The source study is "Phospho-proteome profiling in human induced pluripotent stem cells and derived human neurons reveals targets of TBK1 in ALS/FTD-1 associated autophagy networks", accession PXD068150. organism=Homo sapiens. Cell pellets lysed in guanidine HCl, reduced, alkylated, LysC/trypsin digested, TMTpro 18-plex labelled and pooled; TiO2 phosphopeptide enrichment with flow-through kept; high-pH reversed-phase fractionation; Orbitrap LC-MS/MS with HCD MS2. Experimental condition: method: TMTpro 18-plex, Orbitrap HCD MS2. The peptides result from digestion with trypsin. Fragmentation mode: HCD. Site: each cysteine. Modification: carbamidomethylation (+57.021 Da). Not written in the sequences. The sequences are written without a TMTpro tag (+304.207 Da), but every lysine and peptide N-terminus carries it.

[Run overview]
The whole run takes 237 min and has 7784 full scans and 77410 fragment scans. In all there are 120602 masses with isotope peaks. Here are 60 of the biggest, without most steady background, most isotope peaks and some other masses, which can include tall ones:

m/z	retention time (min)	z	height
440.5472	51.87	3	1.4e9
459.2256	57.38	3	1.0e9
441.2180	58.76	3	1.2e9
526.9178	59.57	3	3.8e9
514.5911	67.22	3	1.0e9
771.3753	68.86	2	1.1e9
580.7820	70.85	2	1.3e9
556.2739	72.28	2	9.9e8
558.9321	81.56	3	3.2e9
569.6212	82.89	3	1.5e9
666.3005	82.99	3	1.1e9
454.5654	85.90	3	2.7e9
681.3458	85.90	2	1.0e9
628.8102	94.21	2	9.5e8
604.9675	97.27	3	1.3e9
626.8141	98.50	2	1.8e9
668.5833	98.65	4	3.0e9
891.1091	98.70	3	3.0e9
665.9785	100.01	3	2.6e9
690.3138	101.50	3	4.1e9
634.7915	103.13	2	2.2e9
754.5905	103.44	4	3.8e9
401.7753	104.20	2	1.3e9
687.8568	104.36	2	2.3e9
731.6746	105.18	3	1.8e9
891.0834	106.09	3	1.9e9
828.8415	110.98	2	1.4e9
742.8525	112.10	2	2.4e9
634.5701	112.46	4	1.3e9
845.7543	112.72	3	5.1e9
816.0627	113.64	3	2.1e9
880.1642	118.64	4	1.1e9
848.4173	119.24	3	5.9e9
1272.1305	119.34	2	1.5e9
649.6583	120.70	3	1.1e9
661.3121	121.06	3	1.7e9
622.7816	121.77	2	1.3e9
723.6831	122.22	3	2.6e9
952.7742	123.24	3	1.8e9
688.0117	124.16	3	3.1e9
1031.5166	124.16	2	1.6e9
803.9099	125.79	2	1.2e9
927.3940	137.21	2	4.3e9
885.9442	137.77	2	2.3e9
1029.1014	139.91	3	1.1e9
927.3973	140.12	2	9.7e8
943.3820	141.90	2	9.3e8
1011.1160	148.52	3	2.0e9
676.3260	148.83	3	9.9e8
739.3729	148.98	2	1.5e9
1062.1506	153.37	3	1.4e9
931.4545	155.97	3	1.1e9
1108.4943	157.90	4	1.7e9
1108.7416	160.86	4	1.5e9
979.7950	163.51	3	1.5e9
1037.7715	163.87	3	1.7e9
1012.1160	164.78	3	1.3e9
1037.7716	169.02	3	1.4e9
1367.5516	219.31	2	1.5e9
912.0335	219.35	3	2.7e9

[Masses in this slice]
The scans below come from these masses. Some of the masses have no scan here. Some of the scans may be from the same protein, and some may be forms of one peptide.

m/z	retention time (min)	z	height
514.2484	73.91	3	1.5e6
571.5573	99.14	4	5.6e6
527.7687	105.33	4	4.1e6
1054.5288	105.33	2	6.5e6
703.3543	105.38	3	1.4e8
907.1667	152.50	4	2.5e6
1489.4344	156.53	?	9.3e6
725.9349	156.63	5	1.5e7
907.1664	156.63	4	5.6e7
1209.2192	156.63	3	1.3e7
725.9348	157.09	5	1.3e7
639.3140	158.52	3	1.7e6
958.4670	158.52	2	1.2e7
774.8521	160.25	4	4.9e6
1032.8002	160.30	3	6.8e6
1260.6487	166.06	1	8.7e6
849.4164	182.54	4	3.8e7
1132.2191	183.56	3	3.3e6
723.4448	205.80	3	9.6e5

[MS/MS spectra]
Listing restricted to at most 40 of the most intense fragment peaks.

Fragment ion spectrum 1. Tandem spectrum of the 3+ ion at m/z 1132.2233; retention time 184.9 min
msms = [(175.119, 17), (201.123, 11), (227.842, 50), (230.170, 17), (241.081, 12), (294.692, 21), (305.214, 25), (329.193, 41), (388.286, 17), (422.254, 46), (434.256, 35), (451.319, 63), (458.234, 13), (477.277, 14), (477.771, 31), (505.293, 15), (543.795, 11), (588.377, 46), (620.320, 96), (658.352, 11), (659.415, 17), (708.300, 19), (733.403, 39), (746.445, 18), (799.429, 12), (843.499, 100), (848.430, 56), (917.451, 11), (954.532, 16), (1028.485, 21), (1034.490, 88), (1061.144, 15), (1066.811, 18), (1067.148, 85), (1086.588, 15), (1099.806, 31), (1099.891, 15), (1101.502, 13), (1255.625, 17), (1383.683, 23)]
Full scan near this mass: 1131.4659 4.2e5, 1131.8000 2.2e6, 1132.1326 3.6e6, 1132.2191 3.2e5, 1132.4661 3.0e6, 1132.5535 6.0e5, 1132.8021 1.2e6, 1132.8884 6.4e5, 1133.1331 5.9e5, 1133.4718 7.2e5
Putative peptide: RESAAS[+79.9663]GLGGLLEEEGAGAGAAQEEVLEPGR, uncertain, 45%; else RES[+79.9663]AASGLGGLLEEEGAGAGAAQEEVLEPGR, outside chance, 15%
From: 182 kDa tankyrase-1-binding protein (TNKS1BP1, Q9C0C2), if the peptide is right
Peak identities (top candidate): 175.119 y1; 305.214 cleaved tag; 329.193 y3; 458.234 y4; 799.429 y7; 1255.625 y12; 1383.683 b11

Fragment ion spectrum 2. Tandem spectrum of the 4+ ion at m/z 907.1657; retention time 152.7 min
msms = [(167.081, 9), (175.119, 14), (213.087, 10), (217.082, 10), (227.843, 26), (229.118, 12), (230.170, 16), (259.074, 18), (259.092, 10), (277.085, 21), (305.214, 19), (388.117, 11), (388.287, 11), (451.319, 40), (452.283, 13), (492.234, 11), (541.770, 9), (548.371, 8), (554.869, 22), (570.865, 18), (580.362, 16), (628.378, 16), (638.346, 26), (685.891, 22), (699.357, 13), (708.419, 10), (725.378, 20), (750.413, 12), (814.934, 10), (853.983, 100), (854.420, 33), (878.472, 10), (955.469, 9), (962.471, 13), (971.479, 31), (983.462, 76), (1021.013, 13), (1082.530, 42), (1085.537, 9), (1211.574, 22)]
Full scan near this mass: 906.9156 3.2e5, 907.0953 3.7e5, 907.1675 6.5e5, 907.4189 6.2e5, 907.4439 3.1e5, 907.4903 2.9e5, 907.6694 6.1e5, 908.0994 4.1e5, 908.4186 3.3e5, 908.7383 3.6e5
Putative peptide: FGESEEVEM[+15.9949]EVES[+79.9663]DEEDDKQEK, secure, 99%
From: Splicing factor 3A subunit 1 (SF3A1, Q15459)
Peak identities: 217.082 int ES; 229.118 int EV; 259.074 int EM[+15.9949]-H2O; 259.092 int EE; 277.085 int EM[+15.9949]; 305.214 cleaved tag; 451.319 y1; 452.283 b1; 570.865 y4²⁺; 580.362 y2; 628.378 y5²⁺; 638.346 b3; 685.891 y6²⁺; 708.419 y3; 725.378 b4; 750.413 y7²⁺; 814.934 y8²⁺; 854.420 b5; 955.469 a6; 971.479 y11-H3PO4²⁺; 983.462 b6; 1021.013 y12-H3PO4²⁺; 1082.530 b7; 1085.537 y13-H3PO4²⁺; 1211.574 b8

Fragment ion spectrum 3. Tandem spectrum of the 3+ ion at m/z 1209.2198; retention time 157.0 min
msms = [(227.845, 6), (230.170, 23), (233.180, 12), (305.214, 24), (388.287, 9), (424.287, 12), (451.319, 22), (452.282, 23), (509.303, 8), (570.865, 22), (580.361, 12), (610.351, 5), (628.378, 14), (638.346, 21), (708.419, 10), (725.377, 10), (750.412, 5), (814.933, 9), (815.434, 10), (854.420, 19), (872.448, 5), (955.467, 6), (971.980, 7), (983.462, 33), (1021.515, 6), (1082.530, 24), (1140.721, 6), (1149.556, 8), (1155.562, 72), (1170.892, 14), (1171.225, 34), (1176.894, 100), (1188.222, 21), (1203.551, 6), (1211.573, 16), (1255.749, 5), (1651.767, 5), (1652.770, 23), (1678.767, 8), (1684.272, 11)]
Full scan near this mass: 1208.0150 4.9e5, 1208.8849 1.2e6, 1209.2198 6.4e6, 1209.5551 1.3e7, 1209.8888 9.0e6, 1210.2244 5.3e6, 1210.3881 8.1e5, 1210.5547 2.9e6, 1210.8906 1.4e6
The same neutral mass as scan 2, in a different charge state, but 4 min later. Shared peaks include that scan's b8, y1, y2, y3, y4²⁺, y5²⁺, y7²⁺ and y8²⁺.
Putative peptide: FGESEEVEM[+15.9949]EVES[+79.9663]DEEDDKQEK, secure, 99%
From: Splicing factor 3A subunit 1 (SF3A1, Q15459)
Peak identities: 305.214 cleaved tag; 424.287 a1; 451.319 y1; 452.282 b1; 509.303 b2; 570.865 y4²⁺; 580.361 y2; 610.351 a3; 628.378 y5²⁺; 638.346 b3; 708.419 y3; 725.377 b4; 750.412 y7²⁺; 814.933 y8²⁺; 815.434 y8²⁺ isotope; 854.420 b5; 872.448 y9²⁺; 955.467 a6; 983.462 b6; 1082.530 b7; 1140.721 y4; 1203.551 parent-NH3³⁺; 1211.573 b8; 1255.749 y5; 1651.767 b12-CH4SO

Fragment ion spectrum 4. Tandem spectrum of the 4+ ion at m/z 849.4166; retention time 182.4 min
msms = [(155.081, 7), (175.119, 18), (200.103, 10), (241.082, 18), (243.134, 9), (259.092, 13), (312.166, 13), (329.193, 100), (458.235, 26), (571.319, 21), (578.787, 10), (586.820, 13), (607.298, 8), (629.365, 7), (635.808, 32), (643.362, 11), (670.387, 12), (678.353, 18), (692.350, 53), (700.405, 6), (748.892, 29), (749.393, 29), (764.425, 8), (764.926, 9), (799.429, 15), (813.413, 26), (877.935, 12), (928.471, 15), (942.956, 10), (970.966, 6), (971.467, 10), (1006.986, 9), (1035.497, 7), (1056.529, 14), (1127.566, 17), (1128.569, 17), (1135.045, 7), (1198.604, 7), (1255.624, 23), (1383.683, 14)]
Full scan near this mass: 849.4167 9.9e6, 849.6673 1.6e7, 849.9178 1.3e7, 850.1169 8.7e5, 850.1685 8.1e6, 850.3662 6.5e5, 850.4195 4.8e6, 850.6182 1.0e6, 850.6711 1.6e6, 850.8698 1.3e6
Putative peptide: RESAAS[+79.9663]GLGGLLEEEGAGAGAAQEEVLEPGR, favoured, 70%; else RES[+79.9663]AASGLGGLLEEEGAGAGAAQEEVLEPGR, outside chance, 25%
From: 182 kDa tankyrase-1-binding protein (TNKS1BP1, Q9C0C2)
Peak identities (top candidate): 155.081 int PG; 175.119 y1; 200.103 int AQ; 241.082 int EE-H2O; 243.134 int LE; 259.092 int EE; 312.166 y3-NH3; 329.193 y3; 458.235 y4; 571.319 y5; 578.787 b8²⁺; 586.820 b10-H3PO4²⁺; 607.298 b9²⁺; 635.808 b10²⁺; 643.362 b11-H3PO4²⁺; 670.387 y6; 692.350 b11²⁺; 748.892 b12²⁺; 749.393 b12²⁺ isotope; 764.425 b13-H3PO4²⁺; 764.926 b13-H3PO4²⁺ isotope; 799.429 y7; 813.413 b13²⁺; 877.935 b14²⁺; 928.471 y8; 970.966 b16²⁺; 971.467 b16²⁺ isotope; 1056.529 y9; 1127.566 y10; 1128.569 y10 isotope; 1198.604 y11; 1255.624 y12; 1383.683 b11

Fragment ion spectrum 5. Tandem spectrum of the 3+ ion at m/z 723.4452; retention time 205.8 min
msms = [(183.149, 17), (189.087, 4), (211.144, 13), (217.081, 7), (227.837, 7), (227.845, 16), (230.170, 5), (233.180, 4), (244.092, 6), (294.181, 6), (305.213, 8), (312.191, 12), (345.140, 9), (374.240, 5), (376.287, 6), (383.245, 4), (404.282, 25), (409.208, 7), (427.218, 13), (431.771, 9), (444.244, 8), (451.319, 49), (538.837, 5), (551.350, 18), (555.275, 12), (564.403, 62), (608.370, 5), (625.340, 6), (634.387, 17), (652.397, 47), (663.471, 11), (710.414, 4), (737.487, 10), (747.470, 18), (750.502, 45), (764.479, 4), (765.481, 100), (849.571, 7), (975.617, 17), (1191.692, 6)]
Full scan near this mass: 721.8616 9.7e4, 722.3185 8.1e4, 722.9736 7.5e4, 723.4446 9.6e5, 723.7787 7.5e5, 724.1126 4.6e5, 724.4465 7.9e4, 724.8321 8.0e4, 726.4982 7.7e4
Putative peptide: VFTLPLTDQVSVIK, secure, 99%
From: Splicing factor 3A subunit 1 (SF3A1, Q15459)
Peak identities: 183.149 int LP-CO; 189.087 int TD-CO; 211.144 int LP; 217.081 int TD; 244.092 int DQ; 294.181 int TLP-H2O; 305.213 cleaved tag; 312.191 int TLP; 345.140 int TDQ; 376.287 a1; 404.282 b1; 427.218 int PLTD; 451.319 y1; 551.350 b2; 555.275 int PLTDQ; 564.403 y2; 634.387 b3-H2O; 652.397 b3; 663.471 y3; 737.487 a4; 747.470 b4-H2O; 750.502 y4; 765.481 b4; 849.571 y5; 975.617 b6; 1191.692 b8

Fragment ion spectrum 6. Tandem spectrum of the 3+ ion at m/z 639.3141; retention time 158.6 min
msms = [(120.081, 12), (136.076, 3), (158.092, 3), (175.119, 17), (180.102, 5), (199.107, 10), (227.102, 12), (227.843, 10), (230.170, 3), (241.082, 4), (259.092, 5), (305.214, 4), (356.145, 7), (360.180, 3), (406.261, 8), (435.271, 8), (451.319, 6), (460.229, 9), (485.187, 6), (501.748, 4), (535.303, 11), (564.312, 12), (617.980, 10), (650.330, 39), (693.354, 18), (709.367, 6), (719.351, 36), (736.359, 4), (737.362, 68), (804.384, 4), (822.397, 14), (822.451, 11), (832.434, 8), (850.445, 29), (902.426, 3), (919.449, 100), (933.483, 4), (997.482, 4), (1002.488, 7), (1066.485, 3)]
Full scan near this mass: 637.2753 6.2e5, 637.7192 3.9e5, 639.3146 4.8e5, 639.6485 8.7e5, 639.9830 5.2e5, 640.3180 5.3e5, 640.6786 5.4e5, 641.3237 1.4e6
Putative peptide: TEDSLM[+15.9949]PEEEFLR, secure, 99%
From: Splicing factor 3A subunit 1 (SF3A1, Q15459)
Peak identities: 120.081 F immonium; 158.092 y1-NH3; 175.119 y1; 199.107 int PE-CO; 227.102 int PE; 241.082 int EE-H2O; 259.092 int EE; 305.214 cleaved tag; 356.145 int PEE; 406.261 b1; 435.271 y3; 460.229 y7²⁺; 485.187 int PEEE; 535.303 b2; 564.312 y4; 617.980 parent-CH4SO³⁺; 650.330 b3; 693.354 y5; 709.367 a4; 719.351 b4-H2O; 737.362 b4; 804.384 y6-H2O; 822.397 y6; 822.451 a5; 832.434 b5-H2O; 850.445 b5; 902.426 y7-NH3; 919.449 y7; 933.483 b6-CH4SO; 997.482 b6; 1002.488 y8-CH4SO; 1066.485 y8

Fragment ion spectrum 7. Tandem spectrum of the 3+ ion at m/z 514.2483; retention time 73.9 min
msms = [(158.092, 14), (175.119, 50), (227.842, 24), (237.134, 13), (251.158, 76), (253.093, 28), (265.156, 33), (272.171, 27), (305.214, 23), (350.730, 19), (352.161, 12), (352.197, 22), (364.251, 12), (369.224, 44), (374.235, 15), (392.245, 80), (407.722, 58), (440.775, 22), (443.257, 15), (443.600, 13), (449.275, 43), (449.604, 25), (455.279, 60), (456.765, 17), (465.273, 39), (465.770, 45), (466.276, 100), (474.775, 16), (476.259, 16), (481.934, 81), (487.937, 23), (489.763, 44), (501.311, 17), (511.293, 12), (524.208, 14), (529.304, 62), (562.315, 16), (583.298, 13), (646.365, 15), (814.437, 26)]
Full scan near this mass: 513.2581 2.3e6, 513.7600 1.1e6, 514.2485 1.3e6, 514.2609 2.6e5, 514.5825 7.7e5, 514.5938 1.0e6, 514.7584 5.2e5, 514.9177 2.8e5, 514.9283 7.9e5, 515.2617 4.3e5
Putative peptide: SHLGN[+0.9840]VHDQDN, outside chance, 35%
From: PEST proteolytic signal-containing nuclear protein (PCNP, Q8WW12), if the peptide is right
Peak identities: 265.156 b2²⁺; 305.214 cleaved tag; 352.161 int N[+0.9840]VH; 364.251 a1; 392.245 b1; 407.722 b5²⁺; 501.311 a2; 511.293 b2-H2O; 529.304 b2; 583.298 b8²⁺; 814.437 b5

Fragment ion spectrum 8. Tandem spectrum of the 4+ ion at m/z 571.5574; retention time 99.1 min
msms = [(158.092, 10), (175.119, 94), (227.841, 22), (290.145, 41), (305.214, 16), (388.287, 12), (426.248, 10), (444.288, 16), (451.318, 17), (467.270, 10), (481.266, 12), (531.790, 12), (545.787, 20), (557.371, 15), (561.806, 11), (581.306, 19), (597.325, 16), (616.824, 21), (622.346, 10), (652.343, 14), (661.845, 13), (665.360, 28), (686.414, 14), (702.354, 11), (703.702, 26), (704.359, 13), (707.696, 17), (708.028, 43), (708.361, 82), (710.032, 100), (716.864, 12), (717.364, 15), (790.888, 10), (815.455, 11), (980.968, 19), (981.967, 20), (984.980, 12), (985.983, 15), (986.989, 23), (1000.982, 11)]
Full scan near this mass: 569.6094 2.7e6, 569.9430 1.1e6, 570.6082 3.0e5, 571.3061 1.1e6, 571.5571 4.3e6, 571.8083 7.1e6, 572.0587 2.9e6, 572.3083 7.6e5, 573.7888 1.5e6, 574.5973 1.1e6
Putative peptide: RLEEEEAAAEKEDR, secure, 99%
From: 28S rRNA (uridine-N(3))-methyltransferase (SPOUT1, Q5T280)
Peak identities: 158.092 y1-NH3; 175.119 y1; 290.145 y2; 305.214 cleaved tag; 426.248 y4²⁺; 481.266 b5²⁺; 545.787 b6²⁺; 557.371 b2-NH3; 561.806 y7²⁺; 581.306 b7²⁺; 597.325 y8²⁺; 616.824 b8²⁺; 622.346 b11³⁺; 652.343 b9²⁺; 661.845 y9²⁺; 665.360 b12³⁺; 686.414 b3-NH3; 703.702 b13³⁺; 716.864 b10²⁺; 717.364 y10-H2O²⁺; 790.888 y11²⁺; 815.455 b4-NH3

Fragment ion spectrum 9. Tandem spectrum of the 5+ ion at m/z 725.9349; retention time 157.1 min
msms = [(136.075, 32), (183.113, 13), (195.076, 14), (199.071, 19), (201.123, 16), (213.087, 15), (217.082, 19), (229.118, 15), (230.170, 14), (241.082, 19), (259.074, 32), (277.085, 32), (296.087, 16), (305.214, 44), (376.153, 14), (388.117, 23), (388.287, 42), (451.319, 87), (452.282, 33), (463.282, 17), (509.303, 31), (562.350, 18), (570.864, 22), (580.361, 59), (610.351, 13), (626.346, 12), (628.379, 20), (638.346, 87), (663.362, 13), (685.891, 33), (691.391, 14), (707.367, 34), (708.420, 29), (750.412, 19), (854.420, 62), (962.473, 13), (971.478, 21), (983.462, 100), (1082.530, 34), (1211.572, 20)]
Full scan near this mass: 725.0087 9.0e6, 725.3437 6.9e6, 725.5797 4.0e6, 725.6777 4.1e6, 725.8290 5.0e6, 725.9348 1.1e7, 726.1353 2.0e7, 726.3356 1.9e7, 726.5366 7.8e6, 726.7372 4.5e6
Same neutral mass as scan 3, in a different charge state and at about the same time. The peaks in common include scan 3's b7, b8, y1, y2, y3, y4²⁺, y5²⁺ and y7²⁺.
Putative peptide: FGESEEVEM[+15.9949]EVES[+79.9663]DEEDDKQEK, secure, 99%
From: Splicing factor 3A subunit 1 (SF3A1, Q15459)
Peak identities: 199.071 int ES-H2O; 201.123 int EV-CO; 217.082 int ES; 229.118 int EV; 259.074 int EM[+15.9949]-H2O; 277.085 int EM[+15.9949]; 305.214 cleaved tag; 376.153 int VEM[+15.9949]; 451.319 y1; 452.282 b1; 509.303 b2; 562.350 y2-H2O; 570.864 y4²⁺; 580.361 y2; 610.351 a3; 628.379 y5²⁺; 638.346 b3; 663.362 int DDK; 685.891 y6²⁺; 691.391 y3-NH3; 707.367 b4-H2O; 708.420 y3; 750.412 y7²⁺; 854.420 b5; 971.478 y11-H3PO4²⁺; 983.462 b6; 1082.530 b7; 1211.572 b8

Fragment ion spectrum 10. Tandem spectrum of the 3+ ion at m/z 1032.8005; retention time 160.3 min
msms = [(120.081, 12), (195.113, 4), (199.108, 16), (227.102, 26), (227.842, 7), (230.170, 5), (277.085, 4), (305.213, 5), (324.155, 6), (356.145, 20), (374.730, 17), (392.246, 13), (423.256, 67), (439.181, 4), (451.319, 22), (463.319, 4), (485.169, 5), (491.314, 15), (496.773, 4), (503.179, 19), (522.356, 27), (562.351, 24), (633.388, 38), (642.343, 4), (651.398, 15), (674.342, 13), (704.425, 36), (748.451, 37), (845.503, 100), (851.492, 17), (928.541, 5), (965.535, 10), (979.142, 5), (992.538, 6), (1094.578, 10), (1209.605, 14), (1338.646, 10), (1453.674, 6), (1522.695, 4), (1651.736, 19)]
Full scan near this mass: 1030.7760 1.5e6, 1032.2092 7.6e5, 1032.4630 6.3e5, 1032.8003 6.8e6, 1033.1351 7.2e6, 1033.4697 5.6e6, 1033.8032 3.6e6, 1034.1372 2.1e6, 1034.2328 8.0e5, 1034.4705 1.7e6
Putative peptide: SVAAAFNEDEDS[+79.9663]EPEEM[+15.9949]PPEAK, secure, 99%
From: PEST proteolytic signal-containing nuclear protein (PCNP, Q8WW12)
Peak identities: 120.081 F immonium; 195.113 int PP; 199.108 int EP-CO; 227.102 int EP; 277.085 int EM[+15.9949]; 305.213 cleaved tag; 324.155 int PPE; 356.145 int EPE; 374.730 y4²⁺; 392.246 b1; 423.256 y5²⁺; 451.319 y1; 463.319 a2; 491.314 b2; 496.773 y6²⁺; 503.179 int PEEM[+15.9949]; 522.356 y2; 562.351 b3; 633.388 b4; 642.343 y9-CH4SO²⁺; 651.398 y3; 674.342 y9²⁺; 704.425 b5; 748.451 y4; 845.503 y5; 851.492 b6; 928.541 y6-CH4SO; 965.535 b7; 992.538 y6; 1094.578 b8; 1209.605 b9; 1338.646 b10; 1453.674 b11; 1522.695 b12-H3PO4; 1651.736 b13-H3PO4

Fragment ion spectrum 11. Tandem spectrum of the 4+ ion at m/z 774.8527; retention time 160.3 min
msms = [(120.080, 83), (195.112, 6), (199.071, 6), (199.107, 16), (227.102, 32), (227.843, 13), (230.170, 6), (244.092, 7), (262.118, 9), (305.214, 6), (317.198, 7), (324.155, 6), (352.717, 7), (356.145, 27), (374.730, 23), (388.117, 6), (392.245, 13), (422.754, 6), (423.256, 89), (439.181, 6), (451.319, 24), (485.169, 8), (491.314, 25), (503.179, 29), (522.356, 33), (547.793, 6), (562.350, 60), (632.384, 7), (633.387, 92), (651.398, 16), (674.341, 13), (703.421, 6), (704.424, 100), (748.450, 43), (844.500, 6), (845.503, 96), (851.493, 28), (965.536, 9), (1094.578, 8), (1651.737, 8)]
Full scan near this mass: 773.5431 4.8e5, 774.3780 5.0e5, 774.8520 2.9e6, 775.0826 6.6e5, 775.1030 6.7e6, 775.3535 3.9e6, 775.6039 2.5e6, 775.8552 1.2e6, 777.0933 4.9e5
The same neutral mass as scan 10, in a different charge state and at about the same time. Shared peaks include scan 10's y1, y2, y3, y4, y4²⁺, y5, y5²⁺ and y9²⁺.
Putative peptide: SVAAAFNEDEDS[+79.9663]EPEEM[+15.9949]PPEAK, secure, 99%
From: PEST proteolytic signal-containing nuclear protein (PCNP, Q8WW12)
Peak identities: 120.080 F immonium; 195.112 int PP; 199.107 int EP-CO; 227.102 int EP; 244.092 int NE; 262.118 int FN; 305.214 cleaved tag; 317.198 y3-H2O²⁺; 324.155 int PPE; 356.145 int EPE; 374.730 y4²⁺; 392.245 b1; 423.256 y5²⁺; 451.319 y1; 491.314 b2; 503.179 int PEEM[+15.9949]; 522.356 y2; 562.350 b3; 633.387 b4; 651.398 y3; 674.341 y9²⁺; 704.424 b5; 748.450 y4; 845.503 y5; 851.493 b6; 965.536 b7; 1094.578 b8; 1651.737 b13-H3PO4

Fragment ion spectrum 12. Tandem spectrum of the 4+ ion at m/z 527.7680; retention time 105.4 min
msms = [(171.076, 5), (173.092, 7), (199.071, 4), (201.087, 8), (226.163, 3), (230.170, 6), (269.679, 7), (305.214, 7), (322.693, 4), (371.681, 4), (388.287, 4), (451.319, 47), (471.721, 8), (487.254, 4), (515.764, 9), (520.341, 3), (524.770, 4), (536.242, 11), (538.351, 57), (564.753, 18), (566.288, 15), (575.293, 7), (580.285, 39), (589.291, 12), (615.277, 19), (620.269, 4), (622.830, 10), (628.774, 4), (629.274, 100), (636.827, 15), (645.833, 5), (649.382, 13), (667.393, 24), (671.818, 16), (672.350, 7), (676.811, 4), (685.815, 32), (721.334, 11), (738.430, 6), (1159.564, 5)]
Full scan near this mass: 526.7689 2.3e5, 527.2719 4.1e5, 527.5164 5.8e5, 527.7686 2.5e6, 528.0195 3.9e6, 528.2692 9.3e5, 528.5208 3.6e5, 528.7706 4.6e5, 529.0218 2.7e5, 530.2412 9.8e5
Putative peptide: NRS[+79.9663]AEEGELAESK, secure, 99%
From: 182 kDa tankyrase-1-binding protein (TNKS1BP1, Q9C0C2)
Peak identities: 173.092 int AE-CO; 201.087 int AE; 226.163 y1²⁺; 269.679 y2²⁺; 305.214 cleaved tag; 322.693 b3-H3PO4²⁺; 371.681 b3²⁺; 451.319 y1; 471.721 b5²⁺; 487.254 b6-H3PO4²⁺; 515.764 b7-H3PO4²⁺; 520.341 y2-H2O; 536.242 b6²⁺; 538.351 y2; 564.753 b7²⁺; 580.285 b8-H3PO4²⁺; 620.269 b8-H2O²⁺; 629.274 b8²⁺; 636.827 b9-H3PO4²⁺; 649.382 y3-H2O; 667.393 y3; 672.350 b10-H3PO4²⁺; 676.811 b9-H2O²⁺; 685.815 b9²⁺; 721.334 b10²⁺; 738.430 y4; 1159.564 b8-H3PO4

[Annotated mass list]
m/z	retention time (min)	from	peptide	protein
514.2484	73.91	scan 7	SHLGN[+0.9840]VHDQDN (only a guess)	PCNP, if the peptide is right
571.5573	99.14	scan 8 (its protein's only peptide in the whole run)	RLEEEEAAAEKEDR	SPOUT1 (rests on one peptide)
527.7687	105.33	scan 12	NRS[+79.9663]AEEGELAESK	TNKS1BP1
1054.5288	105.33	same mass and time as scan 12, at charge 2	NRS[+79.9663]AEEGELAESK	TNKS1BP1
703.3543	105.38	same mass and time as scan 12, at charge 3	NRS[+79.9663]AEEGELAESK	TNKS1BP1
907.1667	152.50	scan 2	FGESEEVEM[+15.9949]EVES[+79.9663]DEEDDKQEK	SF3A1
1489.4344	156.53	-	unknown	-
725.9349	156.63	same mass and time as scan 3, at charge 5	FGESEEVEM[+15.9949]EVES[+79.9663]DEEDDKQEK	SF3A1
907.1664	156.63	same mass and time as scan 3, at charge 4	FGESEEVEM[+15.9949]EVES[+79.9663]DEEDDKQEK	SF3A1
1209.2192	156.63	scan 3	FGESEEVEM[+15.9949]EVES[+79.9663]DEEDDKQEK	SF3A1
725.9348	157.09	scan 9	FGESEEVEM[+15.9949]EVES[+79.9663]DEEDDKQEK	SF3A1
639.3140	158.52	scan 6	TEDSLM[+15.9949]PEEEFLR	SF3A1
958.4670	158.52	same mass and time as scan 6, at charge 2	TEDSLM[+15.9949]PEEEFLR	SF3A1
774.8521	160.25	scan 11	SVAAAFNEDEDS[+79.9663]EPEEM[+15.9949]PPEAK	PCNP
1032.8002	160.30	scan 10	SVAAAFNEDEDS[+79.9663]EPEEM[+15.9949]PPEAK	PCNP
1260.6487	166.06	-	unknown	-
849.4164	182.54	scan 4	RESAAS[+79.9663]GLGGLLEEEGAGAGAAQEEVLEPGR (site uncertain)	TNKS1BP1
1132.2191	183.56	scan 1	RESAAS[+79.9663]GLGGLLEEEGAGAGAAQEEVLEPGR (only a guess)	TNKS1BP1, if the peptide is right
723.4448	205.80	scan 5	VFTLPLTDQVSVIK	SF3A1

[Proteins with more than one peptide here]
- Scans 2, 3, 5, 6 and 9: 3 peptides of Splicing factor 3A subunit 1 (SF3A1, Q15459). These scans cover residues 317-338, 687-699 and 728-741 of its 793 residues.
- Scans 4 and 12: 2 peptides of 182 kDa tankyrase-1-binding protein (TNKS1BP1, Q9C0C2). These scans cover residues 1471-1501 and 1664-1676 of its 1729 residues. Scan 1 may belong here too.